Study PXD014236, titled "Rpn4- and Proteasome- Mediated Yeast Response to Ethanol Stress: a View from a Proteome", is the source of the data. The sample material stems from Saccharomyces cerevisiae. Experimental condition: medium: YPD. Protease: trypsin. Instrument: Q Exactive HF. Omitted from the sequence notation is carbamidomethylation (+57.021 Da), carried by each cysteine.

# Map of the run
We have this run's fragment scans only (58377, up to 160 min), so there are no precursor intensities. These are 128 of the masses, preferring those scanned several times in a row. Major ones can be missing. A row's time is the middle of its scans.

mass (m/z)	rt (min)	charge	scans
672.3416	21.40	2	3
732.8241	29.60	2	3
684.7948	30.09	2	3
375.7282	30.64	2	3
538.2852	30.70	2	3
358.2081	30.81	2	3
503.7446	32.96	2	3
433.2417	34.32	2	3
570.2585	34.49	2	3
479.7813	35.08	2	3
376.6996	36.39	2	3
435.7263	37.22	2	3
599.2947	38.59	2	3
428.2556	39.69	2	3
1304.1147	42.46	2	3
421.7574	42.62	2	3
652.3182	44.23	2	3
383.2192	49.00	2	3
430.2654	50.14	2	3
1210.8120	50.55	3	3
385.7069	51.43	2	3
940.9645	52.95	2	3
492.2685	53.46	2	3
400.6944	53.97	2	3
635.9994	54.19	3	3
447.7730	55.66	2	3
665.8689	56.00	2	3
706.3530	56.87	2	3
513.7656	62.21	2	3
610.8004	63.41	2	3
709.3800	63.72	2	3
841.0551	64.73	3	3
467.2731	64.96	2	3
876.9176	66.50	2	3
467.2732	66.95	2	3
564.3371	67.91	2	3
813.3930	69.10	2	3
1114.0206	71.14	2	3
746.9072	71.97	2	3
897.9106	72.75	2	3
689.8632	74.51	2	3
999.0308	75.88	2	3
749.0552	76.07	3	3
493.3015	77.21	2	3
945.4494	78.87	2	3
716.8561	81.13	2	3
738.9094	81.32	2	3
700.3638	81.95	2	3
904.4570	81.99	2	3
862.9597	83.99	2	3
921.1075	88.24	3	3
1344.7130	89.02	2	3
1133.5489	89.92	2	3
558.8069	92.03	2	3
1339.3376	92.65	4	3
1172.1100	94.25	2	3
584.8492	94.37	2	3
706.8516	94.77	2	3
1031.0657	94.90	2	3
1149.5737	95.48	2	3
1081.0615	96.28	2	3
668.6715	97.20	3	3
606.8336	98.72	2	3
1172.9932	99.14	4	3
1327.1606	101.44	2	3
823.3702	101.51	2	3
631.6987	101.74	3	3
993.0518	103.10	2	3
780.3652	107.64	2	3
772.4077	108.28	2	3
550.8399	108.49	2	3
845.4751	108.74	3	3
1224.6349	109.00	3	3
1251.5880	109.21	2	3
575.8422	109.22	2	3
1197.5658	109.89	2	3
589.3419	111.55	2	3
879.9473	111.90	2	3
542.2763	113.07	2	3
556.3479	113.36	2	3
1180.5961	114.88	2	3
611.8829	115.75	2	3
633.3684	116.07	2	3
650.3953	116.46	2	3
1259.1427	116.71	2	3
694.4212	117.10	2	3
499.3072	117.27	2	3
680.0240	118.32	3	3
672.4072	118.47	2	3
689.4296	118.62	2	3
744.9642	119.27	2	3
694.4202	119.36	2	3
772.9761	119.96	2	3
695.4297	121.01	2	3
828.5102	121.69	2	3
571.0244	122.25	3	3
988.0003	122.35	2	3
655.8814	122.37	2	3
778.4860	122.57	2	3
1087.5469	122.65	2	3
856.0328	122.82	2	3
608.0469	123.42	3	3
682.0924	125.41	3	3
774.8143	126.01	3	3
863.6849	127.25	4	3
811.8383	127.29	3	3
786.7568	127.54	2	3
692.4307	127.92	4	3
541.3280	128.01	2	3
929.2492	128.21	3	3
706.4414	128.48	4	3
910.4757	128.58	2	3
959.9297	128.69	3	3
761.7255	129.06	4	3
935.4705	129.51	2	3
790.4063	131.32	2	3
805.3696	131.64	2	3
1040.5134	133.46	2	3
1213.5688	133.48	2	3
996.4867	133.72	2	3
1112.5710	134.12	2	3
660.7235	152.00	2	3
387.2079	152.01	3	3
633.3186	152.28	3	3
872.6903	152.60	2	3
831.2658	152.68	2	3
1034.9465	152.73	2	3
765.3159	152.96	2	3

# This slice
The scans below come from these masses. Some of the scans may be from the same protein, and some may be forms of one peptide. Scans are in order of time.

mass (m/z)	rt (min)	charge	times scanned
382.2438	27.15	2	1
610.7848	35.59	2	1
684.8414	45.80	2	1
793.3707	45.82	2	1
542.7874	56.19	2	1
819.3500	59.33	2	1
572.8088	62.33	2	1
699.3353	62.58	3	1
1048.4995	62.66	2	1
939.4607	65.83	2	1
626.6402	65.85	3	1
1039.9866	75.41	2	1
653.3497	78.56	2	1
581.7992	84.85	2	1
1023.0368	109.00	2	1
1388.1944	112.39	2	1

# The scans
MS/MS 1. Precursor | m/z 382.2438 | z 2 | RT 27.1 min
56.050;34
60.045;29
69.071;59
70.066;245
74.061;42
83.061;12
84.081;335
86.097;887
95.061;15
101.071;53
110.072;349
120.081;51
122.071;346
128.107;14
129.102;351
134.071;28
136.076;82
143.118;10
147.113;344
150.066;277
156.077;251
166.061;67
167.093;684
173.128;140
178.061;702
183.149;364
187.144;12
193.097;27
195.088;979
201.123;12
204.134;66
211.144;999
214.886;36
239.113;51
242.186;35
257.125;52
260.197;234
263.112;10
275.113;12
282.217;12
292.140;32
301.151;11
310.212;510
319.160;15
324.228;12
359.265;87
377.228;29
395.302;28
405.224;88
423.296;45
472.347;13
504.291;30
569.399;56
Best match: GHPLVLK
Conf.: 0.98
Assigned peaks:
| m/z | ion |
|---|---|
| 211.144 | int(PL) |
| 195.088 | b2 |
| 86.097 | imm L/I |
| 167.093 | a2 |
| 310.212 | int(PLV) |
| 183.149 | int(PL-CO) |
| 129.102 | y1-H2O |
| 110.072 | imm H |
| 147.113 | y1 |
| 84.081 | imm K-NH3 |
| 70.066 | imm P |
| 260.197 | y2 |
| 405.224 | b4 |
| 359.265 | y3 |
| 569.399 | y5 |
| 423.296 | int(PLVL) |
| 242.186 | y2-H2O |
| 292.140 | b3 |
| 504.291 | b5 |
| 377.228 | a4 |
| 472.347 | y4 |

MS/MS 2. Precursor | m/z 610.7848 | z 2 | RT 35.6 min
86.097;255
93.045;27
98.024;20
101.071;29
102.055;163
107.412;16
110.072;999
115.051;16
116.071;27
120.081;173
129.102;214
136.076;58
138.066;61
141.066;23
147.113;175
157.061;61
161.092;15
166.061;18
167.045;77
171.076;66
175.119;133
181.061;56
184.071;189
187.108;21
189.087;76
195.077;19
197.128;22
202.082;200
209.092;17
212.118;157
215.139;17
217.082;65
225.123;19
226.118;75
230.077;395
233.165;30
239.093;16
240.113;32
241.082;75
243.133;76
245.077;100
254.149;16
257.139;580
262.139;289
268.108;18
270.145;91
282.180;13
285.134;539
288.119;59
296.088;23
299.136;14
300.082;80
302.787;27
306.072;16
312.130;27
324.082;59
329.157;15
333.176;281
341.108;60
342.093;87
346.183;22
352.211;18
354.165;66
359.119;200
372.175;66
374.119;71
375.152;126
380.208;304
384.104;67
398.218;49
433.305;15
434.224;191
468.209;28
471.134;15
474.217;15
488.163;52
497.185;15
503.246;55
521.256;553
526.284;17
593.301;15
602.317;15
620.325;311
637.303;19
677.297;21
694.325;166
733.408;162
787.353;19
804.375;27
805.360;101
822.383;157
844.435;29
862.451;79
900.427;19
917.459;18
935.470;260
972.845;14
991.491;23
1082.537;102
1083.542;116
Best match: NDEELVSTADK
Conf.: 0.99
Assigned peaks:
| m/z | ion |
|---|---|
| 521.256 | y5 |
| 230.077 | b2 |
| 620.325 | y6 |
| 262.139 | y2 |
| 333.176 | y3 |
| 86.097 | imm L/I |
| 129.102 | y1-H2O |
| 202.082 | a2 |
| 359.119 | b3 |
| 434.224 | y4 |
| 147.113 | y1 |
| 102.055 | imm E |
| 733.408 | y7 |
| 375.152 | int(STAD) |
| 342.093 | b3-NH3 |
| 862.451 | y8 |
| 374.119 | int(DEE) |
| 354.165 | int(EEL-H2O) |
| 372.175 | int(EEL) |
| 341.108 | b3-H2O |
| 288.119 | int(TAD) |
| 503.246 | y5-H2O |
| 488.163 | b4 |
| 844.435 | y8-H2O |
| 991.491 | y9 |
| 787.353 | b7 |
| 471.134 | b4-NH3 |
| 602.317 | y6-H2O |

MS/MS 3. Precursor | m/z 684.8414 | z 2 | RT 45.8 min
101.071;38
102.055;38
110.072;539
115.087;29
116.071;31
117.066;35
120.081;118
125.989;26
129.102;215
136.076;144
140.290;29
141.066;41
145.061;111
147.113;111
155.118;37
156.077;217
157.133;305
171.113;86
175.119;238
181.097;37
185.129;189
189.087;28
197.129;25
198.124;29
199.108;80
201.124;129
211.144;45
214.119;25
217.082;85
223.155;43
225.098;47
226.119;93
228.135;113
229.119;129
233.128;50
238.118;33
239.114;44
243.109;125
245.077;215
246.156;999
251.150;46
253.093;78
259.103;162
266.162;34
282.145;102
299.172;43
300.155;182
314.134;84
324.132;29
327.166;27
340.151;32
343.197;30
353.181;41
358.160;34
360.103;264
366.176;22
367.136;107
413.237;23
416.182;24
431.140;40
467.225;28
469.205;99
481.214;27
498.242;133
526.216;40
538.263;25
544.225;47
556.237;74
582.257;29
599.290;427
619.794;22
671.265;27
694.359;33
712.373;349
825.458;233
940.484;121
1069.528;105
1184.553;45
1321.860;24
Best match: LADEDLLTHDAR
Conf.: 0.99
Assigned peaks:
| m/z | ion |
|---|---|
| 246.156 | y2 |
| 110.072 | imm H |
| 599.290 | y5 |
| 712.373 | y6 |
| 157.133 | a2 |
| 360.103 | int(DED) |
| 175.119 | y1 |
| 825.458 | y7 |
| 245.077 | int(DE) |
| 185.129 | b2 |
| 300.155 | b3 |
| 498.242 | y4 |
| 229.119 | int(DL) |
| 201.124 | int(DL-CO) |
| 940.484 | y8 |
| 1069.528 | y9 |
| 282.145 | b3-H2O |
| 217.082 | int(DE-CO) |
| 253.093 | int(HD) |
| 544.225 | b5 |
| 225.098 | int(HD-CO) |
| 1184.553 | y10 |
| 239.114 | int(TH) |
| 431.140 | int(ADED) |
| 526.216 | b5-H2O |
| 102.055 | imm E |
| 358.160 | int(EDL) |
| 694.359 | y6-H2O |
| 340.151 | int(EDL-H2O) |
| 582.257 | y5-NH3 |
| 324.132 | int(HDA) |
| 467.225 | int(LTHD) |
| 481.214 | y4-NH3 |

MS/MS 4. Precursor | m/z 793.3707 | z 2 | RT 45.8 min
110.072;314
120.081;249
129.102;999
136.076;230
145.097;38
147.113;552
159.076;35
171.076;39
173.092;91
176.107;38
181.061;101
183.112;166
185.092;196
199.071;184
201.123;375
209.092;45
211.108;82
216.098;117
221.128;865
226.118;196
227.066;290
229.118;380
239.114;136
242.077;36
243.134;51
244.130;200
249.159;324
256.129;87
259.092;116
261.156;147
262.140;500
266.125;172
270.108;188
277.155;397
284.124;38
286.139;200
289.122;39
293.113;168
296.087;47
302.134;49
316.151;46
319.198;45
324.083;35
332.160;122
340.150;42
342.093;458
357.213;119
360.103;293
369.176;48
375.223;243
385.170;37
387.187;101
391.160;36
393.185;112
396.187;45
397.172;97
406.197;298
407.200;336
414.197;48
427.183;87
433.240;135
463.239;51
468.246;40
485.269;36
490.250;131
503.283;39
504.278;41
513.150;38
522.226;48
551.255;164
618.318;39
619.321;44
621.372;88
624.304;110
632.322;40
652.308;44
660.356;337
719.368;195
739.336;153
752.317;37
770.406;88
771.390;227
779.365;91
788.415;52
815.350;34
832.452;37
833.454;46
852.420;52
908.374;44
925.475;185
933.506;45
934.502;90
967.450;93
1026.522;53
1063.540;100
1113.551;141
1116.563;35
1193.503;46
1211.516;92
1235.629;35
Best match: EDDLSTHQGLDLDK
Conf.: 0.99
Assigned peaks:
| m/z | ion |
|---|---|
| 129.102 | y1-H2O |
| 147.113 | y1 |
| 262.140 | y2 |
| 342.093 | b3-H2O |
| 660.356 | y6 |
| 110.072 | imm H |
| 360.103 | b3 |
| 227.066 | b2-H2O |
| 375.223 | y3 |
| 771.390 | y7-NH3 |
| 286.139 | int(GLD) |
| 244.130 | y2-H2O |
| 925.475 | y8 |
| 1113.551 | y10 |
| 490.250 | y4 |
| 357.213 | y3-H2O |
| 1211.516 | b11 |
| 770.406 | y7-H2O |
| 1026.522 | y9 |
| 788.415 | y7 |
| 463.239 | y8 2+ |
| 414.197 | int(QGLD) |
| 1193.503 | b11-H2O |
| 316.151 | int(DLS) |
| 908.374 | b8-H2O |

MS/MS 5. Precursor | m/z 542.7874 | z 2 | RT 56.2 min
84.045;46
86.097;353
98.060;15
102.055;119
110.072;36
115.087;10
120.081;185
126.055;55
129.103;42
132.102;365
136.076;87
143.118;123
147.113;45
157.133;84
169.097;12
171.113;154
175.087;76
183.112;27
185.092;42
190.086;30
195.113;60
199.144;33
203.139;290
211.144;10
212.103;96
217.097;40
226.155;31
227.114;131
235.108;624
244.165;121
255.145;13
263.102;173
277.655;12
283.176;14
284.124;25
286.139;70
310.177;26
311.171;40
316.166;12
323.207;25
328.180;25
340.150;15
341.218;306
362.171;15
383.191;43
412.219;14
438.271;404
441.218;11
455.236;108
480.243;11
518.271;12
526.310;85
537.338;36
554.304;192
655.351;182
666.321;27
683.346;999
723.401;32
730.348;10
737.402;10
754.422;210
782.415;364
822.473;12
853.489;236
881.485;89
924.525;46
Best match: DFVADVPPPK
Conf.: 0.99
Assigned peaks:
| m/z | ion |
|---|---|
| 235.108 | a2 |
| 438.271 | y4 |
| 341.218 | y3 |
| 120.081 | imm F |
| 263.102 | b2 |
| 244.165 | y2 |
| 286.139 | int(VAD) |
| 147.113 | y1 |
| 383.191 | int(ADVP) |
| 129.103 | y1-H2O |
| 537.338 | y5 |
| 723.401 | y7 |
| 226.155 | y2-H2O |
| 323.207 | y3-H2O |
| 362.171 | b3 |
| 822.473 | y8 |

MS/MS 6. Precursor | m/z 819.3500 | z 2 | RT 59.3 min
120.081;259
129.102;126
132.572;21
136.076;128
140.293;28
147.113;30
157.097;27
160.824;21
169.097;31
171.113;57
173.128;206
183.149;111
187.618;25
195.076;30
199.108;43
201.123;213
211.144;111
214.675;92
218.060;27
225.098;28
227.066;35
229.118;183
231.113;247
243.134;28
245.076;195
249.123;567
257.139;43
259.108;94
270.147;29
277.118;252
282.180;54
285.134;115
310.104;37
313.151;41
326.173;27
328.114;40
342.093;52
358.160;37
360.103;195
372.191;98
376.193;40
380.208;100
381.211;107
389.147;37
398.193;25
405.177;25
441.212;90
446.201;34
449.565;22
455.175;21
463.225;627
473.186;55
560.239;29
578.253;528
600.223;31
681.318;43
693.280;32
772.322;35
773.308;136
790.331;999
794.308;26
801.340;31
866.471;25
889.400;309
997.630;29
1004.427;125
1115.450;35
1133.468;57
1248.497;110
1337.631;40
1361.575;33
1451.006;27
Best match: EFLDEDVPDDSSNR
Conf.: 0.99
Assigned peaks:
| m/z | ion |
|---|---|
| 790.331 | y7 |
| 463.225 | y4 |
| 249.123 | a2 |
| 578.253 | y5 |
| 889.400 | y8 |
| 120.081 | imm F |
| 277.118 | b2 |
| 201.123 | int(LD-CO) |
| 245.076 | int(DE) |
| 360.103 | int(DED) |
| 229.118 | int(LD) |
| 773.308 | y7-NH3 |
| 1004.427 | y9 |
| 1248.497 | y11 |
| 372.191 | b3-H2O |
| 259.108 | b2-H2O |
| 1133.468 | y10 |
| 473.186 | int(LDED) |
| 342.093 | int(DED-H2O) |
| 328.114 | int(PDD) |
| 376.193 | y3 |
| 358.160 | int(LDE) |
| 1115.450 | y10-H2O |
| 772.322 | y7-H2O |
| 227.066 | int(DE-H2O) |
| 446.201 | y4-NH3 |
| 1361.575 | y12 |
| 693.280 | y6 |
| 560.239 | y5-H2O |

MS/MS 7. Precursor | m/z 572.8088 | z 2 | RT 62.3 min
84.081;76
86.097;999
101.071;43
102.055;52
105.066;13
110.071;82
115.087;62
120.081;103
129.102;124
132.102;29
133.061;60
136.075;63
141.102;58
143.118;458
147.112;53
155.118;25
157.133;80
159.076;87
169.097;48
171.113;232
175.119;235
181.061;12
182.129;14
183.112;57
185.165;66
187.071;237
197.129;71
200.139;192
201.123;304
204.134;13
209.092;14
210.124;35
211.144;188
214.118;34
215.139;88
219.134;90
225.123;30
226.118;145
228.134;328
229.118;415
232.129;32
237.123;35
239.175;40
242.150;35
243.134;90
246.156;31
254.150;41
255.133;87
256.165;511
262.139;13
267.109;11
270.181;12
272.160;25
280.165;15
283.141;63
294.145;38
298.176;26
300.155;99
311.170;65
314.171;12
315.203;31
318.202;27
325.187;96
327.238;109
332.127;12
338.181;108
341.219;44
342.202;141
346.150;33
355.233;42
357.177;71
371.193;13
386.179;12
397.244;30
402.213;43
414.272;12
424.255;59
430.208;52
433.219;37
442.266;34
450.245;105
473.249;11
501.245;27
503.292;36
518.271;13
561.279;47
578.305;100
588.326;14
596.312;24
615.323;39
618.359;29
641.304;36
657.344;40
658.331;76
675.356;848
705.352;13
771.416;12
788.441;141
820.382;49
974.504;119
Best match: GLGELPQGFAR
Conf.: 0.99
Assigned peaks:
| m/z | ion |
|---|---|
| 86.097 | imm L/I |
| 675.356 | y6 |
| 143.118 | a2 |
| 228.134 | b3 |
| 187.071 | int(GE) |
| 175.119 | y1 |
| 171.113 | b2 |
| 200.139 | a3 |
| 211.144 | int(LP) |
| 226.118 | int(PQ) |
| 788.441 | y7 |
| 974.504 | y9 |
| 338.181 | y6 2+ |
| 450.245 | y4 |
| 120.081 | imm F |
| 578.305 | y5 |
| 300.155 | int(LGE) |
| 243.134 | int(EL) |
| 215.139 | int(EL-CO) |
| 159.076 | int(GE-CO) |
| 658.331 | y6-NH3 |
| 357.177 | b4 |
| 283.141 | int(PQG) |
| 102.055 | imm E |
| 430.208 | int(PQGF) |
| 561.279 | y5-NH3 |
| 101.071 | imm Q |
| 433.219 | y4-NH3 |
| 210.124 | b3-H2O |
| 246.156 | y2 |
| 225.123 | int(EL-H2O) |
| 501.245 | int(PQGFA) |
| 771.416 | y7-NH3 |

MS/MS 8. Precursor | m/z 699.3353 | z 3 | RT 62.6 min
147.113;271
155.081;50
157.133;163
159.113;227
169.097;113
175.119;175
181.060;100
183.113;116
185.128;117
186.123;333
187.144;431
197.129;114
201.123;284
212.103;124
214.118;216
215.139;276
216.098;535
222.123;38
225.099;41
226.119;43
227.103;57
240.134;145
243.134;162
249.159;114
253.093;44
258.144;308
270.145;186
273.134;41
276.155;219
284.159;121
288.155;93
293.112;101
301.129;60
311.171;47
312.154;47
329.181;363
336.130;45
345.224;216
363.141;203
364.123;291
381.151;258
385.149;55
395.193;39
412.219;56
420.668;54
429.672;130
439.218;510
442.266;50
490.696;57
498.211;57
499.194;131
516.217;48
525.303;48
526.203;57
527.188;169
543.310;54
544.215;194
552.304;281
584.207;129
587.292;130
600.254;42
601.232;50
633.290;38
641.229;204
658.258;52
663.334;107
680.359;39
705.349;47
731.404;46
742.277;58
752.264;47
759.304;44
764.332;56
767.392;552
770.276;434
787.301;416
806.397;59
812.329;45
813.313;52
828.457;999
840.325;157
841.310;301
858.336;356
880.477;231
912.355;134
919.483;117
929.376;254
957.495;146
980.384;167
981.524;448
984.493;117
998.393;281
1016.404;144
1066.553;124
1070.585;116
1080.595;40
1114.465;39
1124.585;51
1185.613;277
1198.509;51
Best match: QDHYGGEAASVTLSQLYEK
Conf.: 0.99
Assigned peaks:
| m/z | ion |
|---|---|
| 767.392 | y6 |
| 216.098 | a2 |
| 439.218 | y3 |
| 981.524 | y8 |
| 770.276 | b7-NH3 |
| 187.144 | int(TL-CO) |
| 787.301 | b7 |
| 329.181 | int(LSQ) |
| 858.336 | b8 |
| 258.144 | y2-H2O |
| 841.310 | b8-NH3 |
| 364.123 | b3-NH3 |
| 201.123 | int(VT) |
| 998.393 | b10-H2O |
| 552.304 | y4 |
| 215.139 | int(TL) |
| 147.113 | y1 |
| 381.151 | b3 |
| 929.376 | b9 |
| 880.477 | y7 |
| 276.155 | y2 |
| 641.229 | b6-NH3 |
| 363.141 | b3-H2O |
| 544.215 | b4 |
| 270.145 | int(SVT-H2O) |
| 527.188 | b4-NH3 |
| 840.325 | b8-H2O |
| 1016.404 | b10 |
| 912.355 | b9-NH3 |
| 429.672 | b8 2+ |
| 584.207 | b5-NH3 |
| 183.113 | int(VT-H2O) |
| 197.129 | int(TL-H2O) |
| 663.334 | y5-NH3 |
| 293.112 | int(YE) |
| 288.155 | int(SVT) |
| 301.129 | int(HY) |
| 526.203 | b4-H2O |
| 764.332 | b15-NH3 2+ |
| 385.149 | b7-H2O 2+ |
| 420.668 | b8-H2O 2+ |
| 658.258 | b6 |
| 1198.509 | b12-H2O |
| 601.232 | b5 |
| 442.266 | int(LSQL) |
| 516.217 | a4 |
| 311.171 | int(LSQ-H2O) |
| 759.304 | a7 |
| 253.093 | int(DH) |
| 600.254 | b12-NH3 2+ |
| 225.099 | int(DH-CO) |
| 273.134 | int(HY-CO) |
| 1080.595 | y9 |
| 680.359 | y5 |

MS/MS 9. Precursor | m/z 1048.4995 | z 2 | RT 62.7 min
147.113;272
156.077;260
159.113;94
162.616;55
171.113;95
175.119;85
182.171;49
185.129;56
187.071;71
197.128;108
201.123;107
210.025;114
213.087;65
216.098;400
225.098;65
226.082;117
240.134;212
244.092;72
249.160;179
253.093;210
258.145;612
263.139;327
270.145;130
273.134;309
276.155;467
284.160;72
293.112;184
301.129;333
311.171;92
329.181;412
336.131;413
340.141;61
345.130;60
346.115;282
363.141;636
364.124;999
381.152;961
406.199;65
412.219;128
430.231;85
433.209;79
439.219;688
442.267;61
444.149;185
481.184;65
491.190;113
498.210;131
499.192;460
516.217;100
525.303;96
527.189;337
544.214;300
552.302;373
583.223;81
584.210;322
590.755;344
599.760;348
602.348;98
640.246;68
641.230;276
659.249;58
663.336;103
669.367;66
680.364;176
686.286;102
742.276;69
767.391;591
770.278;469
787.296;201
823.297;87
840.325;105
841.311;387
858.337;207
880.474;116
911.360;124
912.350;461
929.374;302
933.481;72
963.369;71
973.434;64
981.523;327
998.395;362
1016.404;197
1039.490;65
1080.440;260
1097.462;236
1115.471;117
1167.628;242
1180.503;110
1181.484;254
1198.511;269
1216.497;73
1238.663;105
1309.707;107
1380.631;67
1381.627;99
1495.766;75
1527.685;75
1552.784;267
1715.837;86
The same neutral mass as scan 8, in a different charge state and at about the same time. The peaks in common include scan 8's y1, y2, y3, y4, y5, y6, y7 and y8.
Best match: QDHYGGEAASVTLSQLYEK
Conf.: 0.99
Assigned peaks:
| m/z | ion |
|---|---|
| 364.124 | b3-NH3 |
| 381.152 | b3 |
| 439.219 | y3 |
| 363.141 | b3-H2O |
| 258.145 | y2-H2O |
| 767.391 | y6 |
| 770.278 | b7-NH3 |
| 276.155 | y2 |
| 912.350 | b9-NH3 |
| 329.181 | int(LSQ) |
| 216.098 | a2 |
| 841.311 | b8-NH3 |
| 552.302 | y4 |
| 998.395 | b10-H2O |
| 599.760 | b12-H2O 2+ |
| 527.189 | b4-NH3 |
| 301.129 | int(HY) |
| 981.523 | y8 |
| 584.210 | b5-NH3 |
| 273.134 | int(HY-CO) |
| 929.374 | b9 |
| 544.214 | b4 |
| 641.230 | b6-NH3 |
| 147.113 | y1 |
| 1198.511 | b12-H2O |
| 1552.784 | y15 |
| 1167.628 | y10 |
| 1097.462 | b11-H2O |
| 253.093 | int(DH) |
| 858.337 | b8 |
| 787.296 | b7 |
| 1016.404 | b10 |
| 293.112 | int(YE) |
| 680.364 | y5 |
| 911.360 | b9-H2O |
| 226.082 | b2-H2O |
| 1115.471 | b11 |
| 880.474 | y7 |
| 201.123 | int(VT) |
| 1309.707 | y12 |
| 840.325 | b8-H2O |
| 1238.663 | y11 |
| 663.336 | y5-NH3 |
| 516.217 | a4 |
| 311.171 | int(LSQ-H2O) |
| 1715.837 | y16 |
| 430.231 | int(TLSQ) |
| 583.223 | b5-H2O |
| 1495.766 | y14 |
| 244.092 | b2 |
| 187.071 | int(GE) |
| 640.246 | b6-H2O |
| 406.199 | int(LYE) |
| 225.098 | int(DH-CO) |
| 1039.490 | p-H2O 2+ |
| 442.267 | int(LSQL) |

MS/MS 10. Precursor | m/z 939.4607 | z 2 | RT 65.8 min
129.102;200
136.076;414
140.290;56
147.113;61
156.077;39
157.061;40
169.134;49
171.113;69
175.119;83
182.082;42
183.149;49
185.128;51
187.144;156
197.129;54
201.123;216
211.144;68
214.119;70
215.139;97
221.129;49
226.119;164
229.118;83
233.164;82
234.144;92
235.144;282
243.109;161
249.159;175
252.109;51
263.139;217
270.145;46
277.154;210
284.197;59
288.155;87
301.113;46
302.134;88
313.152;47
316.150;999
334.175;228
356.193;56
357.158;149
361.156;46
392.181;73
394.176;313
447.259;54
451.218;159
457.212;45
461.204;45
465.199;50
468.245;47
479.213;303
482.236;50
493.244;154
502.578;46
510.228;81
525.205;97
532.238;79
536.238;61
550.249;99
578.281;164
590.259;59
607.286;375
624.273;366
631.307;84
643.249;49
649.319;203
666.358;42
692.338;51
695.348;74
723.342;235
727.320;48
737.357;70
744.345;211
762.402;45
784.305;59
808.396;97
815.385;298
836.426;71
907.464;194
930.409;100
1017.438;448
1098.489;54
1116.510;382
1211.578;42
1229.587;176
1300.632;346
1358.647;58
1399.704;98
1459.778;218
Best match: SDIYVAIVSDAHNVCSK
Conf.: 0.90
Assigned peaks:
| m/z | ion |
|---|---|
| 316.150 | b3 |
| 1017.438 | y9 |
| 136.076 | imm Y |
| 1116.510 | y10 |
| 607.286 | y5 |
| 1300.632 | y12 |
| 394.176 | y3 |
| 479.213 | b4 |
| 815.385 | y7 |
| 235.144 | int(YV-CO) |
| 334.175 | int(YVA) |
| 263.139 | int(YV) |
| 201.123 | int(DI-CO) |
| 744.345 | y6 |
| 277.154 | int(IY) |
| 649.319 | b6 |
| 129.102 | y1-H2O |
| 1229.587 | y11 |
| 249.159 | int(IY-CO) |
| 578.281 | b5 |
| 451.218 | a4 |
| 493.244 | y4 |
| 930.409 | y8 |
| 550.249 | y10-NH3 2+ |
| 1399.704 | y13 |
| 234.144 | y2 |
| 302.134 | int(VSD) |
| 288.155 | a3 |
| 631.307 | b6-H2O |
| 229.118 | int(DI) |
| 392.181 | int(DIY) |
| 214.119 | int(NV) |
| 171.113 | int(VA) |
| 147.113 | y1 |
| 590.259 | y5-NH3 |
| 284.197 | int(VAI) |
| 1098.489 | y10-H2O |
| 447.259 | int(IYVA) |
| 185.128 | int(AI) |
| 252.109 | int(HN) |
| 727.320 | y6-NH3 |
| 461.204 | b4-H2O |
| 762.402 | b7 |
| 1211.578 | y11-H2O |

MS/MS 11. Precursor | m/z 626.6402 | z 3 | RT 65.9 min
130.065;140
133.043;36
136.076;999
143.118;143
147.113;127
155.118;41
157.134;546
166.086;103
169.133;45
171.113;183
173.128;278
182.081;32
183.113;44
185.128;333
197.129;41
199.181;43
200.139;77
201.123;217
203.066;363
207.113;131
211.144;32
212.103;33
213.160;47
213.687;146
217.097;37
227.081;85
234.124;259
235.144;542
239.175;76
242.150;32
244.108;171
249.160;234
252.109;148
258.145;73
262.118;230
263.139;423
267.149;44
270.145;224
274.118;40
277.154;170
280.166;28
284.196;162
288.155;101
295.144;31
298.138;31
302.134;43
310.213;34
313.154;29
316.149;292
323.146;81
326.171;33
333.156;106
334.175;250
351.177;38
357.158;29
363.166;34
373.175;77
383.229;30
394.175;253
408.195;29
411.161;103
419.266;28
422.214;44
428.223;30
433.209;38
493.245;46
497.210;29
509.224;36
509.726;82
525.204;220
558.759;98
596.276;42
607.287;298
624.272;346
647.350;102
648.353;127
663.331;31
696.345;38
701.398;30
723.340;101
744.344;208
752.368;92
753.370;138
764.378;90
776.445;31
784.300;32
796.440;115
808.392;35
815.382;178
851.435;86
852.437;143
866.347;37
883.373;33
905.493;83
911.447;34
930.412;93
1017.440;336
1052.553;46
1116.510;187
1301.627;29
The same neutral mass as scan 10, in a different charge state and at about the same time. Recurring here: that scan's y3, y4, y5, y6, y7, y8, y9 and y10.
Best match: SDIYVAIVSDAHNVCSK
Conf.: 0.99
Assigned peaks:
| m/z | ion |
|---|---|
| 136.076 | imm Y |
| 203.066 | b2 |
| 1017.440 | y9 |
| 607.287 | y5 |
| 316.149 | b3 |
| 394.175 | y3 |
| 334.175 | int(YVA) |
| 744.344 | y6 |
| 1116.510 | y10 |
| 815.382 | y7 |
| 284.196 | int(VAI) |
| 147.113 | y1 |
| 411.161 | int(SDAH) |
| 288.155 | a3 |
| 558.759 | y10 2+ |
| 930.412 | y8 |
| 323.146 | int(AHN) |
| 493.245 | y4 |
| 422.214 | int(AHNV) |
| 302.134 | int(VSD) |
| 351.177 | int(HNV) |
| 509.224 | y9 2+ |
| 133.043 | imm C(cam) |
| 295.144 | y5-H2O 2+ |
| 298.138 | b3-H2O |
| 408.195 | y7 2+ |

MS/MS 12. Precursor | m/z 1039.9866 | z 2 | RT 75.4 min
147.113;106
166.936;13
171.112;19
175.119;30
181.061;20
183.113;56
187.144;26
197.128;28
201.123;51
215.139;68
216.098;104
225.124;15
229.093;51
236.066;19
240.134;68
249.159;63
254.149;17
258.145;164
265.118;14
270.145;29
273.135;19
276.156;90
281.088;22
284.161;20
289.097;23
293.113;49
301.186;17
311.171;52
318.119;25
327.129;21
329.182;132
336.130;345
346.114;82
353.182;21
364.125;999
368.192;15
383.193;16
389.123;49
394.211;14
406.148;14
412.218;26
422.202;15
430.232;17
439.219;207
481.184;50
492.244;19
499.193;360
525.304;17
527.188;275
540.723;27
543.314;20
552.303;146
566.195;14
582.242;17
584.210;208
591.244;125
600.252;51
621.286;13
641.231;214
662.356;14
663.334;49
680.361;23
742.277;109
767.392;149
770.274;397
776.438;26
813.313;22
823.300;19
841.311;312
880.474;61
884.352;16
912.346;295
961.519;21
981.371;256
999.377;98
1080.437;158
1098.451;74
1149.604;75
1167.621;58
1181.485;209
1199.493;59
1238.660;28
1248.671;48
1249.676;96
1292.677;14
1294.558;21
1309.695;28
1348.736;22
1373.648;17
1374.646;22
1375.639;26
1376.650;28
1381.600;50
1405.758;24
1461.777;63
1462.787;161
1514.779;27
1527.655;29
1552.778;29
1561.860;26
Compared with scan 8, this peptide measures about 17.03 Da lighter. Recurring here: that scan's y1, y2, y3, y4, y5, y6 and y7. Moved by the same mass: that scan's b3 to 364.125, b4 to 527.188, b5 to 584.210, b6 to 641.231, b7 to 770.274.
Best match: (pyro)-QDHYGGEAASVTLSQLYEK
Conf.: 0.99
Assigned peaks:
| m/z | ion |
|---|---|
| 364.125 | b3 |
| 770.274 | b7 |
| 499.193 | a4 |
| 336.130 | a3 |
| 841.311 | b8 |
| 912.346 | b9 |
| 527.188 | b4 |
| 981.371 | b10-H2O |
| 641.231 | b6 |
| 1181.485 | b12-H2O |
| 584.210 | b5 |
| 439.219 | y3 |
| 258.145 | y2-H2O |
| 1080.437 | b11-H2O |
| 767.392 | y6 |
| 552.303 | y4 |
| 329.182 | int(LSQ) |
| 591.244 | b12-H2O 2+ |
| 742.277 | a7 |
| 147.113 | y1 |
| 216.098 | int(SQ) |
| 999.377 | b10 |
| 276.156 | y2 |
| 346.114 | b3-H2O |
| 1149.604 | y10-H2O |
| 1098.451 | b11 |
| 215.139 | int(TL) |
| 880.474 | y7 |
| 1199.493 | b12 |
| 1167.621 | y10 |
| 183.113 | int(VT-H2O) |
| 311.171 | int(LSQ-H2O) |
| 201.123 | int(VT) |
| 600.252 | b12 2+ |
| 1381.600 | b14-H2O |
| 293.113 | int(YE) |
| 663.334 | y5-NH3 |
| 1552.778 | y15 |
| 1527.655 | b15 |
| 1238.660 | y11 |
| 197.128 | int(TL-H2O) |
| 1309.695 | y12 |
| 540.723 | b11-H2O 2+ |
| 187.144 | int(TL-CO) |
| 680.361 | y5 |
| 813.313 | a8 |
| 1294.558 | b13-H2O |
| 823.300 | b8-H2O |
| 492.244 | int(SQLY) |
| 430.232 | int(TLSQ) |
| 884.352 | a9 |
| 566.195 | b5-H2O |
| 265.118 | int(YE-CO) |
| 662.356 | y5-H2O |
| 1292.677 | y12-NH3 |

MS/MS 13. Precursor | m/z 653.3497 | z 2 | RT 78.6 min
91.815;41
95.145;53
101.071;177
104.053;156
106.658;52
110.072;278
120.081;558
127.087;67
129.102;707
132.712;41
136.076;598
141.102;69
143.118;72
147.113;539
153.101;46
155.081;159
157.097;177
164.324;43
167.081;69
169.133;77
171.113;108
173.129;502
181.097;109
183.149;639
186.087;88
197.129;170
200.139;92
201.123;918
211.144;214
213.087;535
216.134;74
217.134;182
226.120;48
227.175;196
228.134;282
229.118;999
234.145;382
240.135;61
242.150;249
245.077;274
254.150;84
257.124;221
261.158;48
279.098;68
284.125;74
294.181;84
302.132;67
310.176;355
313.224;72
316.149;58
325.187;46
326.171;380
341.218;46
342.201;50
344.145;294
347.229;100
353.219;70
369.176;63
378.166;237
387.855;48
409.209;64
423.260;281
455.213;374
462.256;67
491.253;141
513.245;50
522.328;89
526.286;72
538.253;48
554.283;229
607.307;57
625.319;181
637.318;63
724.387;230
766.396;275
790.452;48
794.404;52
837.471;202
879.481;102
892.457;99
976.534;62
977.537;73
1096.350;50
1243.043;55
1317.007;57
Best match: LDTPIDEVLYK
Conf.: 0.99
Assigned peaks:
| m/z | ion |
|---|---|
| 229.118 | b2 |
| 201.123 | a2 |
| 129.102 | y1-H2O |
| 136.076 | imm Y |
| 147.113 | y1 |
| 326.171 | int(PID) |
| 455.213 | int(PIDE) |
| 310.176 | y2 |
| 344.145 | int(DEV) |
| 423.260 | y3 |
| 766.396 | y6 |
| 554.283 | int(PIDEV) |
| 879.481 | y7 |
| 522.328 | y4 |
| 977.537 | y8 isotope |
| 409.209 | b4-H2O |
| 637.318 | b6-H2O |
| 976.534 | y8 |
| 342.201 | int(EVL) |

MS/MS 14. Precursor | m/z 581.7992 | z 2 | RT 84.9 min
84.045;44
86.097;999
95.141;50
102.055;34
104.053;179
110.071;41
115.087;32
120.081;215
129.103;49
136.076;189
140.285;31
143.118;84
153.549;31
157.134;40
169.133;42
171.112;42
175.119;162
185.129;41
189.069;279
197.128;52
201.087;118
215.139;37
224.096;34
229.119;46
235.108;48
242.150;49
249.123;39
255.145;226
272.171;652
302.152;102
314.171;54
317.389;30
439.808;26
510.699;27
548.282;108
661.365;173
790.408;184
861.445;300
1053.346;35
Best match: MGIAELFEPR
Conf.: 0.99
Assigned peaks:
| m/z | ion |
|---|---|
| 86.097 | imm L/I |
| 272.171 | y2 |
| 861.445 | y7 |
| 189.069 | b2 |
| 255.145 | y2-NH3 |
| 120.081 | imm F |
| 790.408 | y6 |
| 104.053 | imm M |
| 661.365 | y5 |
| 175.119 | y1 |
| 201.087 | int(AE) |
| 548.282 | y4 |
| 302.152 | b3 |
| 143.118 | int(GI-CO) |
| 314.171 | int(IAE) |
| 242.150 | int(GIA) |
| 84.045 | imm E-H2O |
| 171.112 | int(GI) |
| 185.129 | int(IA) |
| 157.134 | int(IA-CO) |
| 102.055 | imm E |

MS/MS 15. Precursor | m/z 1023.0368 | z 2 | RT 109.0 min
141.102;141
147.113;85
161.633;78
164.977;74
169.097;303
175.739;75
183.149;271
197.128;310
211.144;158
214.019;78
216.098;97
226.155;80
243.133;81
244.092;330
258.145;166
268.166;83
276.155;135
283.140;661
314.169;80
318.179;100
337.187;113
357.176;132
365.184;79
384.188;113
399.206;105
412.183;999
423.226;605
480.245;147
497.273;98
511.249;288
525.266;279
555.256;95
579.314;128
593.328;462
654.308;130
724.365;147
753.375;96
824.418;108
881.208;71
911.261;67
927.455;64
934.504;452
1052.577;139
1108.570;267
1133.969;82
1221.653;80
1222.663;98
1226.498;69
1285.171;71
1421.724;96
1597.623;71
Best match: VPANEIEAISSPLMGIFEK
Conf.: 0.99
Assigned peaks:
| m/z | ion |
|---|---|
| 412.183 | int(PANE) |
| 283.140 | int(PAN) |
| 423.226 | y3 |
| 593.328 | y5 |
| 934.504 | y8 |
| 197.128 | b2 |
| 511.249 | b5 |
| 525.266 | int(PANEI) |
| 1108.570 | y10 |
| 258.145 | y2-H2O |
| 724.365 | y6 |
| 276.155 | y2 |
| 357.176 | int(NEI) |
| 654.308 | int(PANEIE) |
| 824.418 | b8 |
| 399.206 | int(PLMG) |
| 318.179 | int(GIF) |
| 1222.663 | y11 isotope |
| 1421.724 | y13 |
| 753.375 | b7 |
| 147.113 | y1 |
| 268.166 | b3 |
| 1221.653 | y11 |
| 314.169 | int(IEA) |
| 365.184 | b4-NH3 |

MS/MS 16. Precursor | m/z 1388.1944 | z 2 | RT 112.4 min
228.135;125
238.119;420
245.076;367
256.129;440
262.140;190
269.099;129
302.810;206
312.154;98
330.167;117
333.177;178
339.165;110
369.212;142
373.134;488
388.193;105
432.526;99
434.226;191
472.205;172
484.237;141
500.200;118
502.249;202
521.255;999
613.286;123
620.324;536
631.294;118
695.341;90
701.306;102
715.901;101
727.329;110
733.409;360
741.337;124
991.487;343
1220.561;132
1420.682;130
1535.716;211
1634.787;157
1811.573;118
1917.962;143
Compared with scan 2, this peptide measures about 1554.82 Da heavier. The peaks in common include that scan's y2, y3, y4, y5, y6, y7 and y9.
Best match: ATTIDEQVGLIVDSLNDEELVSTADK
Conf.: 0.99
Assigned peaks:
| m/z | ion |
|---|---|
| 521.255 | y5 |
| 620.324 | y6 |
| 373.134 | int(DEQ) |
| 256.129 | b3-H2O |
| 245.076 | int(DE) |
| 733.409 | y7 |
| 991.487 | y9 |
| 1535.716 | y14 |
| 502.249 | b5 |
| 434.226 | y4 |
| 262.140 | y2 |
| 333.177 | y3 |
| 472.205 | int(DEQV) |
| 1634.787 | y15 |
| 1917.962 | y18 |
| 369.212 | b4-H2O |
| 484.237 | b5-H2O |
| 1220.561 | y11 |
| 1420.682 | y13 |
| 228.135 | int(QV) |
| 741.337 | b7-H2O |
| 613.286 | b6-H2O |
| 631.294 | b6 |
| 330.167 | int(TID) |
| 312.154 | int(TID-H2O) |

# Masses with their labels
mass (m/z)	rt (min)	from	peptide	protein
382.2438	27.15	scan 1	GHPLVLK	GDI1
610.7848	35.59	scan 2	NDEELVSTADK	ZUO1
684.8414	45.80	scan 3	LADEDLLTHDAR	ZUO1
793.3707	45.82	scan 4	EDDLSTHQGLDLDK	GDI1
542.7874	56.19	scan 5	DFVADVPPPK	ZUO1
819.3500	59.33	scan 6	EFLDEDVPDDSSNR	ZUO1
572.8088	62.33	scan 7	GLGELPQGFAR	GDI1
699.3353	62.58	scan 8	QDHYGGEAASVTLSQLYEK	GDI1
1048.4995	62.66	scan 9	QDHYGGEAASVTLSQLYEK	GDI1
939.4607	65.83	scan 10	SDIYVAIVSDAHNVCSK	GDI1
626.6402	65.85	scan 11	SDIYVAIVSDAHNVCSK	GDI1
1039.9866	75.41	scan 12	(pyro)-QDHYGGEAASVTLSQLYEK	GDI1
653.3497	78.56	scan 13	LDTPIDEVLYK	GDI1
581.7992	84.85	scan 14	MGIAELFEPR	GDI1
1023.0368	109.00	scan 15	VPANEIEAISSPLMGIFEK	GDI1
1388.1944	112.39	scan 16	ATTIDEQVGLIVDSLNDEELVSTADK	ZUO1

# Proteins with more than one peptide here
- Scans 1, 4, 7, 8, 9, 10, 11, 12, 13, 14 and 15: 8 peptides of Rab GDP-dissociation inhibitor (GDI1, P39958). These scans cover residues 41-59, 127-145, 160-173, 238-248, 259-269, 341-357, 392-401 and 437-443 of its 451 residues.
- Scans 2, 3, 5, 6 and 16: 5 peptides of Zuotin (ZUO1, P32527). These scans cover residues 80-91, 168-177, 234-247 and 374-399 of its 433 residues.